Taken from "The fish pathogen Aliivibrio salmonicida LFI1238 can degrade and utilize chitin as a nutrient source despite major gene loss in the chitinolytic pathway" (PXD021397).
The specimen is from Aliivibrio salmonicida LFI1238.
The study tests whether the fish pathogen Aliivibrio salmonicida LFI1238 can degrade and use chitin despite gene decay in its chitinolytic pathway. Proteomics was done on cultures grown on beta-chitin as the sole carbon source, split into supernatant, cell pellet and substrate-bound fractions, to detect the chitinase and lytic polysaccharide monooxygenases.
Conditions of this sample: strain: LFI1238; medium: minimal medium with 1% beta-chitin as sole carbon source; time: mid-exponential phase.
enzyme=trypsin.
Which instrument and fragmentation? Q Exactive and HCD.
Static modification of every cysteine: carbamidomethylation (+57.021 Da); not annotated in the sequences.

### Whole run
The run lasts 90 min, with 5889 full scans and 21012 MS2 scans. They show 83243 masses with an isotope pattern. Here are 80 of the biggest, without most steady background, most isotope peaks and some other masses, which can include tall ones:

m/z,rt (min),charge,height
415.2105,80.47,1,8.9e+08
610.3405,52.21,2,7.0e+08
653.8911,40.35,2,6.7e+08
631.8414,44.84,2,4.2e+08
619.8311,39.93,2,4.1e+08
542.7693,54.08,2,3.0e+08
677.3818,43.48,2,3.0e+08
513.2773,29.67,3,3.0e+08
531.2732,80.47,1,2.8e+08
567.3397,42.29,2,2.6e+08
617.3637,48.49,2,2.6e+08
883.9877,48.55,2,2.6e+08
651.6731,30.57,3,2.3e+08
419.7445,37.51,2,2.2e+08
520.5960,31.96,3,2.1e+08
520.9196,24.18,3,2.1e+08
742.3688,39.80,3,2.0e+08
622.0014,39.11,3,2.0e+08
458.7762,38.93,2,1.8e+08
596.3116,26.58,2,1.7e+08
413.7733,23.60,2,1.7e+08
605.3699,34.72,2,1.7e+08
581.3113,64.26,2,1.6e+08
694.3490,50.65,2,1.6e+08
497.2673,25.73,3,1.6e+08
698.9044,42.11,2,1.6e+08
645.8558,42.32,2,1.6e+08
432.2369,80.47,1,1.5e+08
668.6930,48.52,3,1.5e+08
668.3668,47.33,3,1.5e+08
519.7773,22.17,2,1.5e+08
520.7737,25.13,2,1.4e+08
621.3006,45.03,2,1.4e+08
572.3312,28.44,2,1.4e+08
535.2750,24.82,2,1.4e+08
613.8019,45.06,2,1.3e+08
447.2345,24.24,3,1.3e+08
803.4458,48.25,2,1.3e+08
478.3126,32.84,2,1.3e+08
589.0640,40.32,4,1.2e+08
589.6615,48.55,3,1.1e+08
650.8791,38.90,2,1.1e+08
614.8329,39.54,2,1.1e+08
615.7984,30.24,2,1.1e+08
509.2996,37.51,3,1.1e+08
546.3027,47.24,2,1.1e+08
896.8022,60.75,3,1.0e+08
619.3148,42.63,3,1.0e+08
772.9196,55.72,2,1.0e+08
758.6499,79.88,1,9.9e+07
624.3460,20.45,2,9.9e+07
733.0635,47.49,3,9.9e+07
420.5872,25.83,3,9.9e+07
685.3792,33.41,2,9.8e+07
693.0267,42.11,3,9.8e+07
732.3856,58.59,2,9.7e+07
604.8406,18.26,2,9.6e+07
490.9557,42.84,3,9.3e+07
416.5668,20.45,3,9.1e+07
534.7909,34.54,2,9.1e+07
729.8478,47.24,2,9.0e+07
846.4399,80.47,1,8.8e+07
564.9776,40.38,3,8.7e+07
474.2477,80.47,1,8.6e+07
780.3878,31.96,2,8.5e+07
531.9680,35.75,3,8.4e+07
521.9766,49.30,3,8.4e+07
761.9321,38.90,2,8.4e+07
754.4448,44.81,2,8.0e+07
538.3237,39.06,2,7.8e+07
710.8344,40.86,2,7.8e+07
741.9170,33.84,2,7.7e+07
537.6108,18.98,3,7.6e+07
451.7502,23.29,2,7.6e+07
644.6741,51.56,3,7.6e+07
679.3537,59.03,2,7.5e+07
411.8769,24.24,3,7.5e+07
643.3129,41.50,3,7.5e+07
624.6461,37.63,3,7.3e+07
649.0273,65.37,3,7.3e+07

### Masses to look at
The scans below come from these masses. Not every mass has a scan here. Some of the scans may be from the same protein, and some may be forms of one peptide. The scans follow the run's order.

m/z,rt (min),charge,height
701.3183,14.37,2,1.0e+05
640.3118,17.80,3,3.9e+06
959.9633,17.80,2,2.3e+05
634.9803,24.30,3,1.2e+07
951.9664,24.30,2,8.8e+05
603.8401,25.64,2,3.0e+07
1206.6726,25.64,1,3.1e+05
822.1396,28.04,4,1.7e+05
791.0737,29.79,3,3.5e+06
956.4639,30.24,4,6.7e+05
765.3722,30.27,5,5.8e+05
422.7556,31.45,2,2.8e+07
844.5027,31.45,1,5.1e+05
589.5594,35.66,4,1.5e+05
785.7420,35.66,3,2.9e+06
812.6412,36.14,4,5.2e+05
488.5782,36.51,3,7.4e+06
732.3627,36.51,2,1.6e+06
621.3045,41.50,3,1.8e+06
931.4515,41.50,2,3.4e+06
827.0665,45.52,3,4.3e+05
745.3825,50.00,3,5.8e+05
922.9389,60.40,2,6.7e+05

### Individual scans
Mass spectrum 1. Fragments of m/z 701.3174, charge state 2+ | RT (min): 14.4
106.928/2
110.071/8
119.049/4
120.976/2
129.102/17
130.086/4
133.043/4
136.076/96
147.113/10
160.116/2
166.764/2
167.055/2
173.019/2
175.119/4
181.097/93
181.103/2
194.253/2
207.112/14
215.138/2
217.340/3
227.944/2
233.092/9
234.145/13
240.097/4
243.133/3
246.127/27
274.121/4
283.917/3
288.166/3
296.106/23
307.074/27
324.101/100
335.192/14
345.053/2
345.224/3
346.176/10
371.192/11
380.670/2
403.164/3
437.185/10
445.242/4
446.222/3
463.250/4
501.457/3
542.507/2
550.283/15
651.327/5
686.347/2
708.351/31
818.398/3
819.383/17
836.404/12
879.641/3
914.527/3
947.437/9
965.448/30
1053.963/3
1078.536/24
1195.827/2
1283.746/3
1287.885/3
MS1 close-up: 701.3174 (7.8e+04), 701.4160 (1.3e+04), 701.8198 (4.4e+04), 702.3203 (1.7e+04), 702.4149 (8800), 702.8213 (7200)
Peak labels:
147.113	y1
234.145	y2
335.192	y3
463.250	y4
550.283	y5
651.327	y6
708.351	y7
836.404	y8
965.448	y9
1078.536	y10
324.101	b2
437.185	b3
129.102	y1-H2O
130.086	y1-NH3
445.242	y4-H2O
446.222	y4-NH3
818.398	y8-H2O
819.383	y8-NH3
947.437	y9-H2O
296.106	a2
215.138	IE-CO internal
243.133	IE internal
246.127	CI-CO internal
274.121	CI internal
371.192	IEQ internal
403.164	CIE internal
133.043	Imm-C(cam)
136.076	Imm-Y
Proposed sequence: YCIEQGTSQTSK (prob. 99%)

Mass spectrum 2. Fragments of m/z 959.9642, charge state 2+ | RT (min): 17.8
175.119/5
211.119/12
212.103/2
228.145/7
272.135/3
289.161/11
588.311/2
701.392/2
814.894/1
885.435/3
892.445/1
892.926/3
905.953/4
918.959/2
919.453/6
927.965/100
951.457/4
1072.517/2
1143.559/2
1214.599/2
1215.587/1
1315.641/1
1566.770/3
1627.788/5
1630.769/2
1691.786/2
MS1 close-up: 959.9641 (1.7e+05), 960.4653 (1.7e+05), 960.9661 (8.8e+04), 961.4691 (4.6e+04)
Peak labels:
175.119	y1
289.161	y2
588.311	y5
701.392	y6
1691.786	y15
228.145	b2
1630.769	b15
272.135	y2-NH3
1072.517	y9-CH4SO
1143.559	y10-CH4SO
1214.599	y11-CH4SO
1315.641	y12-CH4SO
1627.788	y15-CH4SO
211.119	b2-NH3
1566.770	b15-CH4SO
927.965	precursor-CH4SO^2
951.457	precursor-NH3^2
Proposed sequence: ARPNTTAACQM[Oxidation]LGLENR (prob. 90%)

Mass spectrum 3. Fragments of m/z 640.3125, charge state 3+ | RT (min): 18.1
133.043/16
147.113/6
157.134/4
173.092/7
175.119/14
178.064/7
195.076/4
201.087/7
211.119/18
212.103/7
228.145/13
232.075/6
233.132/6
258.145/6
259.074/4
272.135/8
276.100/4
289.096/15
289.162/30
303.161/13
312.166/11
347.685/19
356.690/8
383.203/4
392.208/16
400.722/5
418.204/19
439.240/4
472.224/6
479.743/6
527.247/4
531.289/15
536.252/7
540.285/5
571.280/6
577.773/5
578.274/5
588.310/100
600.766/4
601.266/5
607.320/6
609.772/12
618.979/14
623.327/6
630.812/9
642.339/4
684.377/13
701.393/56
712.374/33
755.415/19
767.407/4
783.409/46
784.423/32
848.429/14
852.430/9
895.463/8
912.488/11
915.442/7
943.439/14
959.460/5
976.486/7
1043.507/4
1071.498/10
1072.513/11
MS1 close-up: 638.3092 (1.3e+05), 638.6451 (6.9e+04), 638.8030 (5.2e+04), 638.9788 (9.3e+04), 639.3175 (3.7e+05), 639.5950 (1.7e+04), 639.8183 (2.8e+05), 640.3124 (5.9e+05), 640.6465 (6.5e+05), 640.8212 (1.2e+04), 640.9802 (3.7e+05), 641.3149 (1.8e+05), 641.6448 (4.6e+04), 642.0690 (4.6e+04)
The same neutral mass as scan 2, in a different charge state and at about the same time. Recurring here: that scan's b2, y1, y2, y5 and y6.
Peak labels:
175.119	y1
289.162	y2
418.204	y3
531.289	y4
588.310	y5
701.393	y6
848.429	y7
976.486	y8
228.145	b2
439.240	b4
540.285	b5
712.374	b7
356.690	b7^2
783.409	b8
392.208	b8^2
943.439	b9
472.224	b9^2
1071.498	b10
536.252	b10^2
609.772	b11^2
272.135	y2-NH3
571.280	y5-NH3
912.488	y8-CH4SO
959.460	y8-NH3
479.743	y8-H2O^2
1072.513	y9-CH4SO
915.442	y16-H2O^2
211.119	b2-NH3
623.327	b6-H2O
312.166	b6-H2O^2
347.685	b7-H2O^2
383.203	b8-H2O^2
527.247	b10-H2O^2
600.766	b11-H2O^2
684.377	a7
755.415	a8
1043.507	a10
618.979	precursor-CH4SO^3
173.092	TA internal
212.103	PN internal
232.075	AC internal
276.100	QM[Oxidation] internal
289.096	CQ internal
133.043	Imm-C(cam)
601.266	b11-H2O^2 isotope
Proposed sequence: ARPNTTAACQM[Oxidation]LGLENR (prob. 99%)

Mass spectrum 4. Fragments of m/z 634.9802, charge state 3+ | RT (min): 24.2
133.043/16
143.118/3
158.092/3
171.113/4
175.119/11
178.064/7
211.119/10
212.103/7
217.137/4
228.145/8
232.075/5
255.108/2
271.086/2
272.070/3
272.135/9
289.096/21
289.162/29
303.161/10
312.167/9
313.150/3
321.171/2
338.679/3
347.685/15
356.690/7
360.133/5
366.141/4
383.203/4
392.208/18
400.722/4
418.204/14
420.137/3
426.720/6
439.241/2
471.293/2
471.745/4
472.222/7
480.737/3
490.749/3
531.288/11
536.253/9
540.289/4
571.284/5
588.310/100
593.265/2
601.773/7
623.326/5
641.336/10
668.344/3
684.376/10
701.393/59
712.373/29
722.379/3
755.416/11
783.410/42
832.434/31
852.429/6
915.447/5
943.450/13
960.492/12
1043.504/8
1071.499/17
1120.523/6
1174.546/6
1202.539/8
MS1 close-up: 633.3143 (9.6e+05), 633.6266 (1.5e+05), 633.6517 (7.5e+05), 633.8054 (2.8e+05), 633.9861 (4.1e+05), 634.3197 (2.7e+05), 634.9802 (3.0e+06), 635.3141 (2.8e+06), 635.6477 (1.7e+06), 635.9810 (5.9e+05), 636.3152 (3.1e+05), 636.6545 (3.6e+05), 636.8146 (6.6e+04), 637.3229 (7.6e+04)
Relative to scan 2, this peptide measures about 16.00 Da lighter. Recurring here: scan 2's b2, y1, y2, y5 and y6.
Peak labels:
175.119	y1
289.162	y2
418.204	y3
531.288	y4
588.310	y5
701.393	y6
832.434	y7
960.492	y8
1120.523	y9
228.145	b2
439.241	b4
540.289	b5
641.336	b6
321.171	b6^2
712.373	b7
356.690	b7^2
783.410	b8
392.208	b8^2
472.222	b9^2
1071.499	b10
536.253	b10^2
1202.539	b11
601.773	b11^2
158.092	y1-NH3
272.135	y2-NH3
571.284	y5-NH3
471.745	y8-H2O^2
211.119	b2-NH3
623.326	b6-H2O
312.167	b6-H2O^2
347.685	b7-H2O^2
383.203	b8-H2O^2
593.265	b11-NH3^2
684.376	a7
755.416	a8
1043.504	a10
1174.546	a11
143.118	LG-CO internal
171.113	LG internal
212.103	PN internal
232.075	AC internal
289.096	CQ internal
313.150	PNT internal
360.133	ACQ internal
420.137	CQM internal
133.043	Imm-C(cam)
Proposed sequence: ARPNTTAACQMLGLENR (prob. 99%)

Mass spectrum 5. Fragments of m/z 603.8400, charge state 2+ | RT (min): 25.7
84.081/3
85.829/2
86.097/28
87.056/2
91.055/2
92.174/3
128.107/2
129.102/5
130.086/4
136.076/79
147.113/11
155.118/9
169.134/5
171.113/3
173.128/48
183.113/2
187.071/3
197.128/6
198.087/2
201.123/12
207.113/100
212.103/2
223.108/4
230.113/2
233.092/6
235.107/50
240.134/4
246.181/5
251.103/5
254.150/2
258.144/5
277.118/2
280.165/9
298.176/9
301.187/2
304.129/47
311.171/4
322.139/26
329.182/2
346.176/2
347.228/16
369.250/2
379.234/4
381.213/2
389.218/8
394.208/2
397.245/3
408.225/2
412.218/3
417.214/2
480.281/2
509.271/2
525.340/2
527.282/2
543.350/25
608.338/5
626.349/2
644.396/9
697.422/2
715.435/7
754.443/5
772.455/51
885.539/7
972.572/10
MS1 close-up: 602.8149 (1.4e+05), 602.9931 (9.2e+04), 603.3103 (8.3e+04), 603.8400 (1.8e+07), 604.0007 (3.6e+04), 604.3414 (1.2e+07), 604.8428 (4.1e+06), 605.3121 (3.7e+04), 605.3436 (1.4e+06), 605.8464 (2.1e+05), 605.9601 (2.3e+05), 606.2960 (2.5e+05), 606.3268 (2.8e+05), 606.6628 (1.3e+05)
Peak labels:
147.113	y1
246.181	y2
347.228	y3
543.350	y5
644.396	y6
715.435	y7
772.455	y8
885.539	y9
972.572	y10
235.107	b2
322.139	b3
129.102	y1-H2O
130.086	y1-NH3
525.340	y5-H2O
697.422	y7-H2O
754.443	y8-H2O
304.129	b3-H2O
417.214	b4-H2O
207.113	a2
169.134	PV-CO internal
171.113	IG internal
173.128	SI-CO internal
183.113	SI-H2O internal
197.128	PV internal
201.123	SI internal
212.103	GAT-H2O internal
223.108	YS-CO internal
230.113	GAT internal
233.092	YS-H2O internal
240.134	SIG-H2O internal
251.103	YS internal
258.144	SIG internal
280.165	TPV-H2O internal
298.176	TPV internal
329.182	SIGA internal
397.245	PVTV internal
84.081	Imm-K-NH3
86.097	Imm-L/I
136.076	Imm-Y
Proposed sequence: AYSIGATPVTVK (prob. 99%)

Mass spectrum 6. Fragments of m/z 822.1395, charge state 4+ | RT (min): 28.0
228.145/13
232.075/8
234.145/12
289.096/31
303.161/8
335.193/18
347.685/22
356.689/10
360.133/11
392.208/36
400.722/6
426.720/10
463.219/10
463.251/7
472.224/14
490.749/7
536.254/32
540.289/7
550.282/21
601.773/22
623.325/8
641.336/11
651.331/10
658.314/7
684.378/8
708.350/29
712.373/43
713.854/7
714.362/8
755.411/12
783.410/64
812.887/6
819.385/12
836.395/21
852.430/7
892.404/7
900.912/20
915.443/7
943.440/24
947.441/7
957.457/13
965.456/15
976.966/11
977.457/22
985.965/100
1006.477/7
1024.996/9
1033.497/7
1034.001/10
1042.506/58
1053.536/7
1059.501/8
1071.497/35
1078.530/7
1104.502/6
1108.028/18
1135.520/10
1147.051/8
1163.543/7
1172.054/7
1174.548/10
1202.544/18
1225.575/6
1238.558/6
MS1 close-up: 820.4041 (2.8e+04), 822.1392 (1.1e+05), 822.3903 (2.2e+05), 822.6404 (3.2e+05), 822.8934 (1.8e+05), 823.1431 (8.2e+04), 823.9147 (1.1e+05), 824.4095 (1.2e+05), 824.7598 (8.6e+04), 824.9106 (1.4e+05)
Relative to scan 4, this peptide measures about 1382.61 Da heavier. The peaks in common include scan 4's b7^2, b8, b8^2, b9^2, b10, b10^2, b11 and b11^2.
Peak labels:
234.145	y2
335.193	y3
463.251	y4
550.282	y5
651.331	y6
708.350	y7
965.456	y9
1078.530	y10
1238.558	y11
900.912	y15^2
957.457	y16^2
985.965	y17^2
1042.506	y18^2
1108.028	y19^2
1172.054	y20^2
228.145	b2
540.289	b5
641.336	b6
712.373	b7
356.689	b7^2
783.410	b8
392.208	b8^2
943.440	b9
472.224	b9^2
1071.497	b10
536.254	b10^2
1202.544	b11
601.773	b11^2
658.314	b12^2
1104.502	b19^2
1225.575	b21^2
819.385	y8-NH3
947.441	y9-H2O
892.404	y15-NH3^2
976.966	y17-H2O^2
977.457	y17-NH3^2
1033.497	y18-H2O^2
1034.001	y18-NH3^2
1163.543	y20-NH3^2
623.325	b6-H2O
347.685	b7-H2O^2
463.219	b9-H2O^2
684.378	a7
755.411	a8
915.443	a9
1174.548	a11
232.075	AC internal
289.096	CQ internal
360.133	ACQ internal
Proposed sequence: ARPNTTAACQMLGLENRYCIEQGTSQTSK (prob. 99%)

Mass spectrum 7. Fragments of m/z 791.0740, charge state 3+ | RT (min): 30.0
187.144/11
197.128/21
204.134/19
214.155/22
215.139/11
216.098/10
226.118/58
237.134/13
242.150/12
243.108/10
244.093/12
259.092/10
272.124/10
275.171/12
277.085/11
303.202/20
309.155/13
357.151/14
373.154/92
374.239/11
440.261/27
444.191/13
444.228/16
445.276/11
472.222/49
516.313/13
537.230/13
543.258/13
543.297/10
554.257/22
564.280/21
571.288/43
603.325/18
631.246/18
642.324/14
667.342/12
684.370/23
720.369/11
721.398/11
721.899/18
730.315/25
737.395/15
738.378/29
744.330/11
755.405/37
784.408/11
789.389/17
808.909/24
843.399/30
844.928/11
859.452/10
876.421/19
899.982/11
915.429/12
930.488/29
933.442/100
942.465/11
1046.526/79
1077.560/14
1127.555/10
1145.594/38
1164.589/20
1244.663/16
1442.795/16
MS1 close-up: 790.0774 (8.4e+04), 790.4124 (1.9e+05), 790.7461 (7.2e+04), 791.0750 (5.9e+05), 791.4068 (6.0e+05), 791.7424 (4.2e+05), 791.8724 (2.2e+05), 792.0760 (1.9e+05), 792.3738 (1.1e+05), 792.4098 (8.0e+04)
Peak labels:
204.134	y2
303.202	y3
440.261	y4
603.325	y5
789.389	y7
876.421	y8
933.442	y9
1046.526	y10
1145.594	y11
1244.663	y12
808.909	y15^2
215.139	b2
571.288	b5
684.370	b6
755.405	b7
1127.555	b10
915.429	y9-H2O
197.128	b2-H2O
554.257	b5-NH3
667.342	b6-NH3
737.395	b7-H2O
738.378	b7-NH3
187.144	a2
214.155	QL-CO internal
216.098	TN internal
226.118	PQ internal
237.134	HV internal
242.150	QL internal
243.108	NQ internal
357.151	NNQ internal
373.154	PQM[Oxidation] internal
444.191	APQM[Oxidation] internal
472.222	PQM[Oxidation]V internal
Proposed sequence: LTNNQLAPQM[Oxidation]VVIGSGEYHVGK (prob. 99%)

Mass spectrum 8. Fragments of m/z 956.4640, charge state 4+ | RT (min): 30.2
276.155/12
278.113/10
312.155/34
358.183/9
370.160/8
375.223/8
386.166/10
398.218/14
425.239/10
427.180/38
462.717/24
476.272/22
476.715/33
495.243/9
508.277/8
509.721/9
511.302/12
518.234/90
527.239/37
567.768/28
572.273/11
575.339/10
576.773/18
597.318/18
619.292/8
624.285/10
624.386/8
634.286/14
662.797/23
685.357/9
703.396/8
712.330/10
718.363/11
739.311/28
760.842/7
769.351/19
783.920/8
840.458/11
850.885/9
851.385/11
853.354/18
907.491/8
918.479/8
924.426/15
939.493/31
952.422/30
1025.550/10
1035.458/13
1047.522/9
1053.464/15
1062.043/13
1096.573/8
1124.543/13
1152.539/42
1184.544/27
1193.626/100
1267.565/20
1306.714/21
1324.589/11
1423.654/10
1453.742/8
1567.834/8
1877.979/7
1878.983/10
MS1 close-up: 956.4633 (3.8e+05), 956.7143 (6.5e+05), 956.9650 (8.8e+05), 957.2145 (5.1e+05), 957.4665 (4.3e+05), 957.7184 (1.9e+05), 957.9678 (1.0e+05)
Peak labels:
276.155	y2
375.223	y3
476.272	y4
575.339	y5
703.396	y6
840.458	y7
1096.573	y10
1193.626	y11
597.318	y11^2
1306.714	y12
1453.742	y13
783.920	y14^2
1877.979	y17
939.493	y17^2
1062.043	y20^2
358.183	b3
495.243	b4
624.285	b5
739.311	b6
370.160	b6^2
853.354	b7
427.180	b7^2
952.422	b8
476.715	b8^2
1053.464	b9
527.239	b9^2
1152.539	b10
576.773	b10^2
1267.565	b11
634.286	b11^2
1324.589	b12
662.797	b12^2
1423.654	b13
712.330	b13^2
769.351	b14^2
850.885	b15^2
907.491	y17-CH4SO^2
1035.458	b9-H2O
518.234	b9-H2O^2
567.768	b10-H2O^2
760.842	b14-NH3^2
924.426	a8
1124.543	a10
278.113	NY internal
312.155	PVD internal
386.166	N[Deamidated]GVN internal
425.239	PVDL internal
572.273	PVDLM[Oxidation] internal
619.292	PAGQHQ internal
685.357	PVDLM[Oxidation]L internal
851.385	b15^2 isotope
1878.983	y17 isotope
Proposed sequence: SNRHEDNVTVN[Deamidated]GVNYGSTPVDLM[Oxidation]LPAGQHQVTVEK (prob. 99%)

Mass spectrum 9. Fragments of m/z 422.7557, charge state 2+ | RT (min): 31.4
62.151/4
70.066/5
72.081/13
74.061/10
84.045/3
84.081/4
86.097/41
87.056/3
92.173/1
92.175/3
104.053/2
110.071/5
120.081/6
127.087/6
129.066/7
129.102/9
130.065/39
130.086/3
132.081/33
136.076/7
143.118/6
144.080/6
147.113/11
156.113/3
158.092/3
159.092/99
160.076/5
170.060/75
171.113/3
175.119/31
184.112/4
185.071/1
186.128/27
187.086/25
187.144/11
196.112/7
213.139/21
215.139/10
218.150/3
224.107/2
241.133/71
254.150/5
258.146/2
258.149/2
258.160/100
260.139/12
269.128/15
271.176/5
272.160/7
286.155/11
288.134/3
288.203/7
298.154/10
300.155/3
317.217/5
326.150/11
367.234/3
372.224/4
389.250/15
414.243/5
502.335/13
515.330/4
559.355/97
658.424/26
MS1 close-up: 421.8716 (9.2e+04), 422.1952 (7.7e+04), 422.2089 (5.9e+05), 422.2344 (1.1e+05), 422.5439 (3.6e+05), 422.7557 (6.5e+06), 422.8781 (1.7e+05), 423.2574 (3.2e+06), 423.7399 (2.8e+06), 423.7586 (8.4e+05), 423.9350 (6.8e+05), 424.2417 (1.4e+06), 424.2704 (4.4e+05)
Peak labels:
175.119	y1
288.203	y2
389.250	y3
502.335	y4
559.355	y5
658.424	y6
286.155	b2
158.092	y1-NH3
271.176	y2-NH3
372.224	y3-NH3
258.160	a2
414.243	precursor-NH3^2
143.118	GI-CO internal
171.113	GI internal
187.144	IT-CO internal
215.139	IT internal
254.150	GIT-H2O internal
272.160	GIT internal
72.081	Imm-V
74.061	Imm-T
86.097	Imm-L/I
159.092	Imm-W
Proposed sequence: WVGITIR (prob. 99%)

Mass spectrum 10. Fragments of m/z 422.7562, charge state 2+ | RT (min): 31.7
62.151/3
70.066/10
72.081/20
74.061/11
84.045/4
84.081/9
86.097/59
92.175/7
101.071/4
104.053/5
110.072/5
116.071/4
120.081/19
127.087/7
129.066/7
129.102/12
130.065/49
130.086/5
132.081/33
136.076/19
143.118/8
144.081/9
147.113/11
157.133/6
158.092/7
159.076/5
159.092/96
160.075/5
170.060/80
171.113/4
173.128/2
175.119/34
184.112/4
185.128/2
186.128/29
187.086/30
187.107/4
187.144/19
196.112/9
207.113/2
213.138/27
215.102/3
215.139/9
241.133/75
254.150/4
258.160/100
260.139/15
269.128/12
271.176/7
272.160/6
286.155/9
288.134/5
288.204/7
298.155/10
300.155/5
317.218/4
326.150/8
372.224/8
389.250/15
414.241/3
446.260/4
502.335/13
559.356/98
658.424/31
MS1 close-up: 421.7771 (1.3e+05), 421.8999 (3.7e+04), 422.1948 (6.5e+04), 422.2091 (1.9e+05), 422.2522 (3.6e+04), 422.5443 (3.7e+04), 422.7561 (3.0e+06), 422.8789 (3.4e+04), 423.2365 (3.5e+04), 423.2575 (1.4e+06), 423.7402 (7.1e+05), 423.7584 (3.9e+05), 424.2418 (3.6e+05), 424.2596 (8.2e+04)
Same precursor as scan 9 and at about the same time. The peaks in common include that scan's b2, y1, y2, y3, y4, y5 and y6.
Peak labels:
175.119	y1
288.204	y2
389.250	y3
502.335	y4
559.356	y5
658.424	y6
286.155	b2
158.092	y1-NH3
271.176	y2-NH3
372.224	y3-NH3
258.160	a2
414.241	precursor-NH3^2
143.118	GI-CO internal
171.113	GI internal
187.144	IT-CO internal
215.139	IT internal
254.150	GIT-H2O internal
272.160	GIT internal
72.081	Imm-V
74.061	Imm-T
86.097	Imm-L/I
159.092	Imm-W
Proposed sequence: WVGITIR (prob. 99%)

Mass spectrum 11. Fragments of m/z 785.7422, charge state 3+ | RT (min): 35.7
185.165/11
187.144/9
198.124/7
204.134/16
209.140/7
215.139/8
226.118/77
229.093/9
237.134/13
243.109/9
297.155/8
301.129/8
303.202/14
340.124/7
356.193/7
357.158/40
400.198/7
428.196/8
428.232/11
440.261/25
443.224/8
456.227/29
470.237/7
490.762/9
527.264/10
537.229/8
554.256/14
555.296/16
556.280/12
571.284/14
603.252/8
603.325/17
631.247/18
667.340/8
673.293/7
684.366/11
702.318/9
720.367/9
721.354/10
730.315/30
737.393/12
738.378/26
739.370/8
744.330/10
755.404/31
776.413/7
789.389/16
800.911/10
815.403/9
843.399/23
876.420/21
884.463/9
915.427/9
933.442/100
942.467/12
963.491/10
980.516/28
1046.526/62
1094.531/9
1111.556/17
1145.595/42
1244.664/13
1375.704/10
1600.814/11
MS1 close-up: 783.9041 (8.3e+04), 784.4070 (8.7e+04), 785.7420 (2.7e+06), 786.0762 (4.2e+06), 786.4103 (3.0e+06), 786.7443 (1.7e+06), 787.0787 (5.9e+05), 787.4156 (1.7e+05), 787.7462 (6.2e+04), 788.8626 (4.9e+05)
Compared with scan 7, the neutral mass is about 16.00 Da lighter. Shared peaks include scan 7's y4, y5, y7, y8, y9, y10, y11 and y12. Moved by the same mass, divided by the ion's charge: that scan's b10 to 1111.556, y15^2 to 800.911.
Peak labels:
204.134	y2
303.202	y3
440.261	y4
603.325	y5
789.389	y7
876.420	y8
933.442	y9
1046.526	y10
1145.595	y11
1244.664	y12
1375.704	y13
1600.814	y15
800.911	y15^2
215.139	b2
443.224	b4
571.284	b5
684.366	b6
755.404	b7
980.516	b9
1111.556	b10
915.427	y9-H2O
884.463	y17-NH3^2
554.256	b5-NH3
667.340	b6-NH3
737.393	b7-H2O
738.378	b7-NH3
963.491	b9-NH3
1094.531	b10-NH3
187.144	a2
198.124	PQ-CO internal
209.140	HV-CO internal
226.118	PQ internal
229.093	NN internal
237.134	HV internal
243.109	NQ internal
297.155	APQ internal
301.129	YH internal
356.193	NQL internal
357.158	PQM internal
400.198	YHV internal
428.196	APQM internal
456.227	PQMV internal
470.237	NNQL internal
555.296	PQMVV internal
Proposed sequence: LTNNQLAPQMVVIGSGEYHVGK (prob. 99%)

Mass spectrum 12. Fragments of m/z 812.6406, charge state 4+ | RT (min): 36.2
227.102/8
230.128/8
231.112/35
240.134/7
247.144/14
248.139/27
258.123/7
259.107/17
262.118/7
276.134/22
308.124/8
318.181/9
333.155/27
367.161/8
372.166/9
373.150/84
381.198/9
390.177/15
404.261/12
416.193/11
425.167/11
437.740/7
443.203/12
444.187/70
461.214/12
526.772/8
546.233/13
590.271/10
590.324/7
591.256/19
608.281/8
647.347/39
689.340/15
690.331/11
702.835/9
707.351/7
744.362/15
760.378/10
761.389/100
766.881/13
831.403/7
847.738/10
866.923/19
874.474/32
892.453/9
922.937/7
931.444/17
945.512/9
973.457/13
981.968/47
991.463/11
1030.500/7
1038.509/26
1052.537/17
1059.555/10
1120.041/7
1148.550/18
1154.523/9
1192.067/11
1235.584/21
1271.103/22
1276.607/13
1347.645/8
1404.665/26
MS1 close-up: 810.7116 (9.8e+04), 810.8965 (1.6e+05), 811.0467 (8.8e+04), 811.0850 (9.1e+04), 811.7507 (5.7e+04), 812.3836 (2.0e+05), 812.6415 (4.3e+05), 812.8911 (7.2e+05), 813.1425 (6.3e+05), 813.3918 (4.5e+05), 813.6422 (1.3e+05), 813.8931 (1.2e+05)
Peak labels:
404.261	y3
590.324	y5
647.347	y6
761.389	y7
381.198	y7^2
874.474	y8
437.740	y8^2
945.512	y9
1059.555	y10
1276.607	y12
1347.645	y13
1404.665	y14
702.835	y14^2
766.881	y15^2
831.403	y16^2
866.923	y17^2
931.444	y18^2
981.968	y19^2
1038.509	y20^2
1120.041	y21^2
1148.550	y22^2
1192.067	y23^2
1235.584	y24^2
1271.103	y25^2
847.738	y25^3
276.134	b2
390.177	b3
461.214	b4
608.281	b5
707.351	b6
744.362	y7-NH3
922.937	y18-NH3^2
973.457	y19-NH3^2
258.123	b2-H2O
259.107	b2-NH3
372.166	b3-H2O
373.150	b3-NH3
443.203	b4-H2O
444.187	b4-NH3
590.271	b5-H2O
591.256	b5-NH3
689.340	b6-H2O
760.378	b7-H2O
1154.523	b11-H2O
248.139	a2
247.144	FV internal
262.118	FN internal
308.124	SGY internal
318.181	AFV internal
333.155	FNA internal
Proposed sequence: QFNAFVASSGYLTEAEKGAGCNAINGGETKR (prob. 99%)

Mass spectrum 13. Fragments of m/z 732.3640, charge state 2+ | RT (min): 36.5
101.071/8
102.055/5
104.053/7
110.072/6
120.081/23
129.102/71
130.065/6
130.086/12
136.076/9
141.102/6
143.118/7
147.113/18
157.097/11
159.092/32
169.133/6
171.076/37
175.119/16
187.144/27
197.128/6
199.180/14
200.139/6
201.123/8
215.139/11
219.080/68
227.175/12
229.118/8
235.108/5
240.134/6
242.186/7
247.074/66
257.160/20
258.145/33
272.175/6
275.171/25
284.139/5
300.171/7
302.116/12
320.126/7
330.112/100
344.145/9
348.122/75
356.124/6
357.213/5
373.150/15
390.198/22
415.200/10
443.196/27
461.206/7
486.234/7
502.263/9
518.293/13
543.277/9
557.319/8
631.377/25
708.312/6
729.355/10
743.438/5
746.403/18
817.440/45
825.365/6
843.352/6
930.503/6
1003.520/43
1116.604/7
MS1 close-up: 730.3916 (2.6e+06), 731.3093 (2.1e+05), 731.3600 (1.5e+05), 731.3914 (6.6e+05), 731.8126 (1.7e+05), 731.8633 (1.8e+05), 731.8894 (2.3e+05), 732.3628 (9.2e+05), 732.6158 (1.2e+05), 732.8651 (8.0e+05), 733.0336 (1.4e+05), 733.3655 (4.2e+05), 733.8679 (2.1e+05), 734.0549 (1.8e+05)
Peak labels:
147.113	y1
275.171	y2
390.198	y3
518.293	y4
631.377	y5
746.403	y6
817.440	y7
1003.520	y8
502.263	y8^2
1116.604	y9
247.074	b2
348.122	b3
461.206	b4
129.102	y1-H2O
130.086	y1-NH3
257.160	y2-H2O
258.145	y2-NH3
330.112	b3-H2O
443.196	b4-H2O
219.080	a2
320.126	a3
187.144	TL-CO internal
197.128	TL-H2O internal
201.123	DL-CO internal
215.139	TL internal
229.118	DL internal
242.186	LK internal
272.175	LW-CO internal
300.171	LW internal
357.213	DLK internal
373.150	WAD internal
486.234	LWAD internal
101.071	Imm-Q
104.053	Imm-M
159.092	Imm-W
Proposed sequence: DMTLWADLKDQK (prob. 99%)

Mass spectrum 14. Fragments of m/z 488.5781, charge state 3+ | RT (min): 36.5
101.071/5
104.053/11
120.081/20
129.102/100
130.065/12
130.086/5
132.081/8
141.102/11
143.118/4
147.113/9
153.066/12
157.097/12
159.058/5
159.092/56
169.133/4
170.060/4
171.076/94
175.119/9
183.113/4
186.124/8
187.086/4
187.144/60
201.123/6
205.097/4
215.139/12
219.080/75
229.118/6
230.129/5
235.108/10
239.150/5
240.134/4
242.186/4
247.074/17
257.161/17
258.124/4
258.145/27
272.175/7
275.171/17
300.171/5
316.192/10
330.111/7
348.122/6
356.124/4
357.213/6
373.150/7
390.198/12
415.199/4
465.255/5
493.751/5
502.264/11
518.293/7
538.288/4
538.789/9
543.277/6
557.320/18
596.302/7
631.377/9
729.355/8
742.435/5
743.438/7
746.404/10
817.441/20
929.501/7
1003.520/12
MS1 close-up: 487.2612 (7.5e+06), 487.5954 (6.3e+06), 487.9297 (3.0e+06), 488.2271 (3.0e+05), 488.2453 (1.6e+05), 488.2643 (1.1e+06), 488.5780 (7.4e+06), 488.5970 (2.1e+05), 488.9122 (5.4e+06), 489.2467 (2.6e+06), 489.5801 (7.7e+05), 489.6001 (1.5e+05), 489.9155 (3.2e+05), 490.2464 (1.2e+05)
Same neutral mass as scan 13, in a different charge state and at about the same time. Shared peaks include scan 13's y2, y3, y4, y5, y6, y7, y8 and y8^2.
Peak labels:
147.113	y1
275.171	y2
390.198	y3
518.293	y4
631.377	y5
316.192	y5^2
746.404	y6
817.441	y7
1003.520	y8
502.264	y8^2
247.074	b2
348.122	b3
129.102	y1-H2O
130.086	y1-NH3
257.161	y2-H2O
258.145	y2-NH3
493.751	y8-NH3^2
330.111	b3-H2O
219.080	a2
357.213	DLK internal
373.150	WAD internal
101.071	Imm-Q
104.053	Imm-M
159.092	Imm-W
Proposed sequence: DMTLWADLKDQK (prob. 99%)

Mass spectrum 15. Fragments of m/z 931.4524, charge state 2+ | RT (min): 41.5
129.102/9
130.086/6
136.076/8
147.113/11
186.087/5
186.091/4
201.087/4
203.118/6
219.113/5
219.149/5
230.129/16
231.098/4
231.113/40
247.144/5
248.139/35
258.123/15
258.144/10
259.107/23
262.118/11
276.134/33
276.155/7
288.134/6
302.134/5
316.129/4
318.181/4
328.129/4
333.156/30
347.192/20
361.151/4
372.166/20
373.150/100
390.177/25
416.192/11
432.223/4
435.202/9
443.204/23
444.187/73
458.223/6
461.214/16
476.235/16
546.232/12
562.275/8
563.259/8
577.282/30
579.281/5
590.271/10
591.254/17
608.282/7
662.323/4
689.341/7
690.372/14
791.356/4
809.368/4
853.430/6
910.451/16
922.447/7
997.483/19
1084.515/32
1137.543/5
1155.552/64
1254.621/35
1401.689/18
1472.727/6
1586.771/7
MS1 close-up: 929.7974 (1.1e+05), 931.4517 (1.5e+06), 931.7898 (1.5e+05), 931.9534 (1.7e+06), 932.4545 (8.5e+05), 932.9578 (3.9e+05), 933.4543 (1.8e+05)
Relative to scan 12, the neutral mass is about 1385.64 Da lighter. The peaks in common include that scan's b2, b3, b4 and b5.
Peak labels:
147.113	y1
276.155	y2
347.192	y3
476.235	y4
577.282	y5
690.372	y6
853.430	y7
910.451	y8
997.483	y9
1084.515	y10
1155.552	y11
1254.621	y12
1401.689	y13
1472.727	y14
276.134	b2
390.177	b3
461.214	b4
608.282	b5
129.102	y1-H2O
130.086	y1-NH3
258.144	y2-H2O
458.223	y4-H2O
1137.543	y11-H2O
258.123	b2-H2O
259.107	b2-NH3
372.166	b3-H2O
373.150	b3-NH3
443.204	b4-H2O
444.187	b4-NH3
590.271	b5-H2O
591.254	b5-NH3
689.341	b6-H2O
248.139	a2
922.447	precursor-H2O^2
186.087	NA internal
201.087	EA internal
219.113	AF internal
219.149	FV-CO internal
231.098	TE internal
247.144	FV internal
262.118	FN internal
302.134	TEA internal
318.181	AFV internal
333.156	FNA internal
432.223	NAFV internal
136.076	Imm-Y
Proposed sequence: QFNAFVASSGYLTEAEK (prob. 99%)

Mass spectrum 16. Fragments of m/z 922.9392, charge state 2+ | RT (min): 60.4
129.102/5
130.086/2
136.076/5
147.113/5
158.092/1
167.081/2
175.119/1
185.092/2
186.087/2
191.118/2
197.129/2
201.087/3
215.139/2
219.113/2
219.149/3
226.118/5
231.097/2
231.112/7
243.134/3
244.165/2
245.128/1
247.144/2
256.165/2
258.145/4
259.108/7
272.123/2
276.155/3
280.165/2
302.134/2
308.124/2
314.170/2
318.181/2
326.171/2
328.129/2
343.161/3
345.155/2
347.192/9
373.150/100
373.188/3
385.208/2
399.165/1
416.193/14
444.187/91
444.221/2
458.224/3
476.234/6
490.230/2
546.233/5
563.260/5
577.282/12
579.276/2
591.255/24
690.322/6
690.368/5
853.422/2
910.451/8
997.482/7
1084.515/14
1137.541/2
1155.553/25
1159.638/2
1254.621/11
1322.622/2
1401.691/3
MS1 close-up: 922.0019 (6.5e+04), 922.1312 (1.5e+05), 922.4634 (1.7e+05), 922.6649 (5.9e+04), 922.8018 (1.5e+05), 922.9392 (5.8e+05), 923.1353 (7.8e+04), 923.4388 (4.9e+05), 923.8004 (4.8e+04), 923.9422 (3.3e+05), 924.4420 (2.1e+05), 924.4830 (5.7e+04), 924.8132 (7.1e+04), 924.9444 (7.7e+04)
Compared with scan 15, the neutral mass is about 17.03 Da lighter. The peaks in common include that scan's y6, y7, y8, y9, y10, y11, y12 and y13. Shifted by that mass: that scan's b2 to 259.108, b3 to 373.150, b4 to 444.187, b5 to 591.255.
Peak labels:
147.113	y1
276.155	y2
347.192	y3
476.234	y4
577.282	y5
690.368	y6
853.422	y7
910.451	y8
997.482	y9
1084.515	y10
1155.553	y11
1254.621	y12
1401.691	y13
259.108	b2
373.150	b3
444.187	b4
591.255	b5
690.322	b6
129.102	y1-H2O
130.086	y1-NH3
258.145	y2-H2O
458.224	y4-H2O
1137.541	y11-H2O
231.112	a2
345.155	a3
416.193	a4
563.260	a5
158.092	NA-CO internal
186.087	NA internal
191.118	AF-CO internal
197.129	LT-H2O internal
201.087	EA internal
215.139	LT internal
219.113	AF internal
219.149	FV-CO internal
231.097	TE internal
247.144	FV internal
302.134	TEA internal
308.124	SGY internal
318.181	AFV internal
136.076	Imm-Y
Proposed sequence: [Gln->pyro-Glu]-QFNAFVASSGYLTEAEK (prob. 99%)

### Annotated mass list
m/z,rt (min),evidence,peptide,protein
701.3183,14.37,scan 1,YCIEQGTSQTSK,Exported protein (B6ES89)
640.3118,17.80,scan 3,ARPNTTAACQM[Oxidation]LGLENR,Exported protein (B6ES89)
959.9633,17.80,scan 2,ARPNTTAACQM[Oxidation]LGLENR,Exported protein (B6ES89)
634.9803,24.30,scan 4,ARPNTTAACQMLGLENR,Exported protein (B6ES89)
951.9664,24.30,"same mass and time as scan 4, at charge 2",ARPNTTAACQMLGLENR,Exported protein (B6ES89)
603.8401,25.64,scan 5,AYSIGATPVTVK,Exported protein (B6ES89)
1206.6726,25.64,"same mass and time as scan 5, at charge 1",AYSIGATPVTVK,Exported protein (B6ES89)
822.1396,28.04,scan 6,ARPNTTAACQMLGLENRYCIEQGTSQTSK,Exported protein (B6ES89)
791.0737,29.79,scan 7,LTNNQLAPQM[Oxidation]VVIGSGEYHVGK,Exported protein (B6ES89)
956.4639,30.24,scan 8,SNRHEDNVTVN[Deamidated]GVNYGSTPVDLM[Oxidation]LPAGQHQVTVEK,Exported protein (B6ES89)
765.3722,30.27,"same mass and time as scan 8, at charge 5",SNRHEDNVTVN[Deamidated]GVNYGSTPVDLM[Oxidation]LPAGQHQVTVEK,Exported protein (B6ES89)
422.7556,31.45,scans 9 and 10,WVGITIR,Exported protein (B6ES89)
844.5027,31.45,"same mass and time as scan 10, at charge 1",WVGITIR,Exported protein (B6ES89)
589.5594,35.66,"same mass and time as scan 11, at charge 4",LTNNQLAPQMVVIGSGEYHVGK,Exported protein (B6ES89)
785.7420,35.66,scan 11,LTNNQLAPQMVVIGSGEYHVGK,Exported protein (B6ES89)
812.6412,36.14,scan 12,QFNAFVASSGYLTEAEKGAGCNAINGGETKR,Exported protein (B6ES89)
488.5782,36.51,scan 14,DMTLWADLKDQK,Exported protein (B6ES89)
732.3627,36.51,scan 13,DMTLWADLKDQK,Exported protein (B6ES89)
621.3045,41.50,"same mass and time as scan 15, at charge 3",QFNAFVASSGYLTEAEK,Exported protein (B6ES89)
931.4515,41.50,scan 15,QFNAFVASSGYLTEAEK,Exported protein (B6ES89)
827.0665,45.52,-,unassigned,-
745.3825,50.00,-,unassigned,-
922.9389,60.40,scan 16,[Gln->pyro-Glu]-QFNAFVASSGYLTEAEK,Exported protein (B6ES89)

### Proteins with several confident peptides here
- Scans 1, 2, 3, 4, 5, 6, 7, 8, 9, 10, 11, 12, 13, 14, 15 and 16: 10 peptides of Exported protein (VSAL_II0821, B6ES89). These scans cover residues 278-306, 315-356, 371-382, 395-416 and 427-469 of its 624 residues.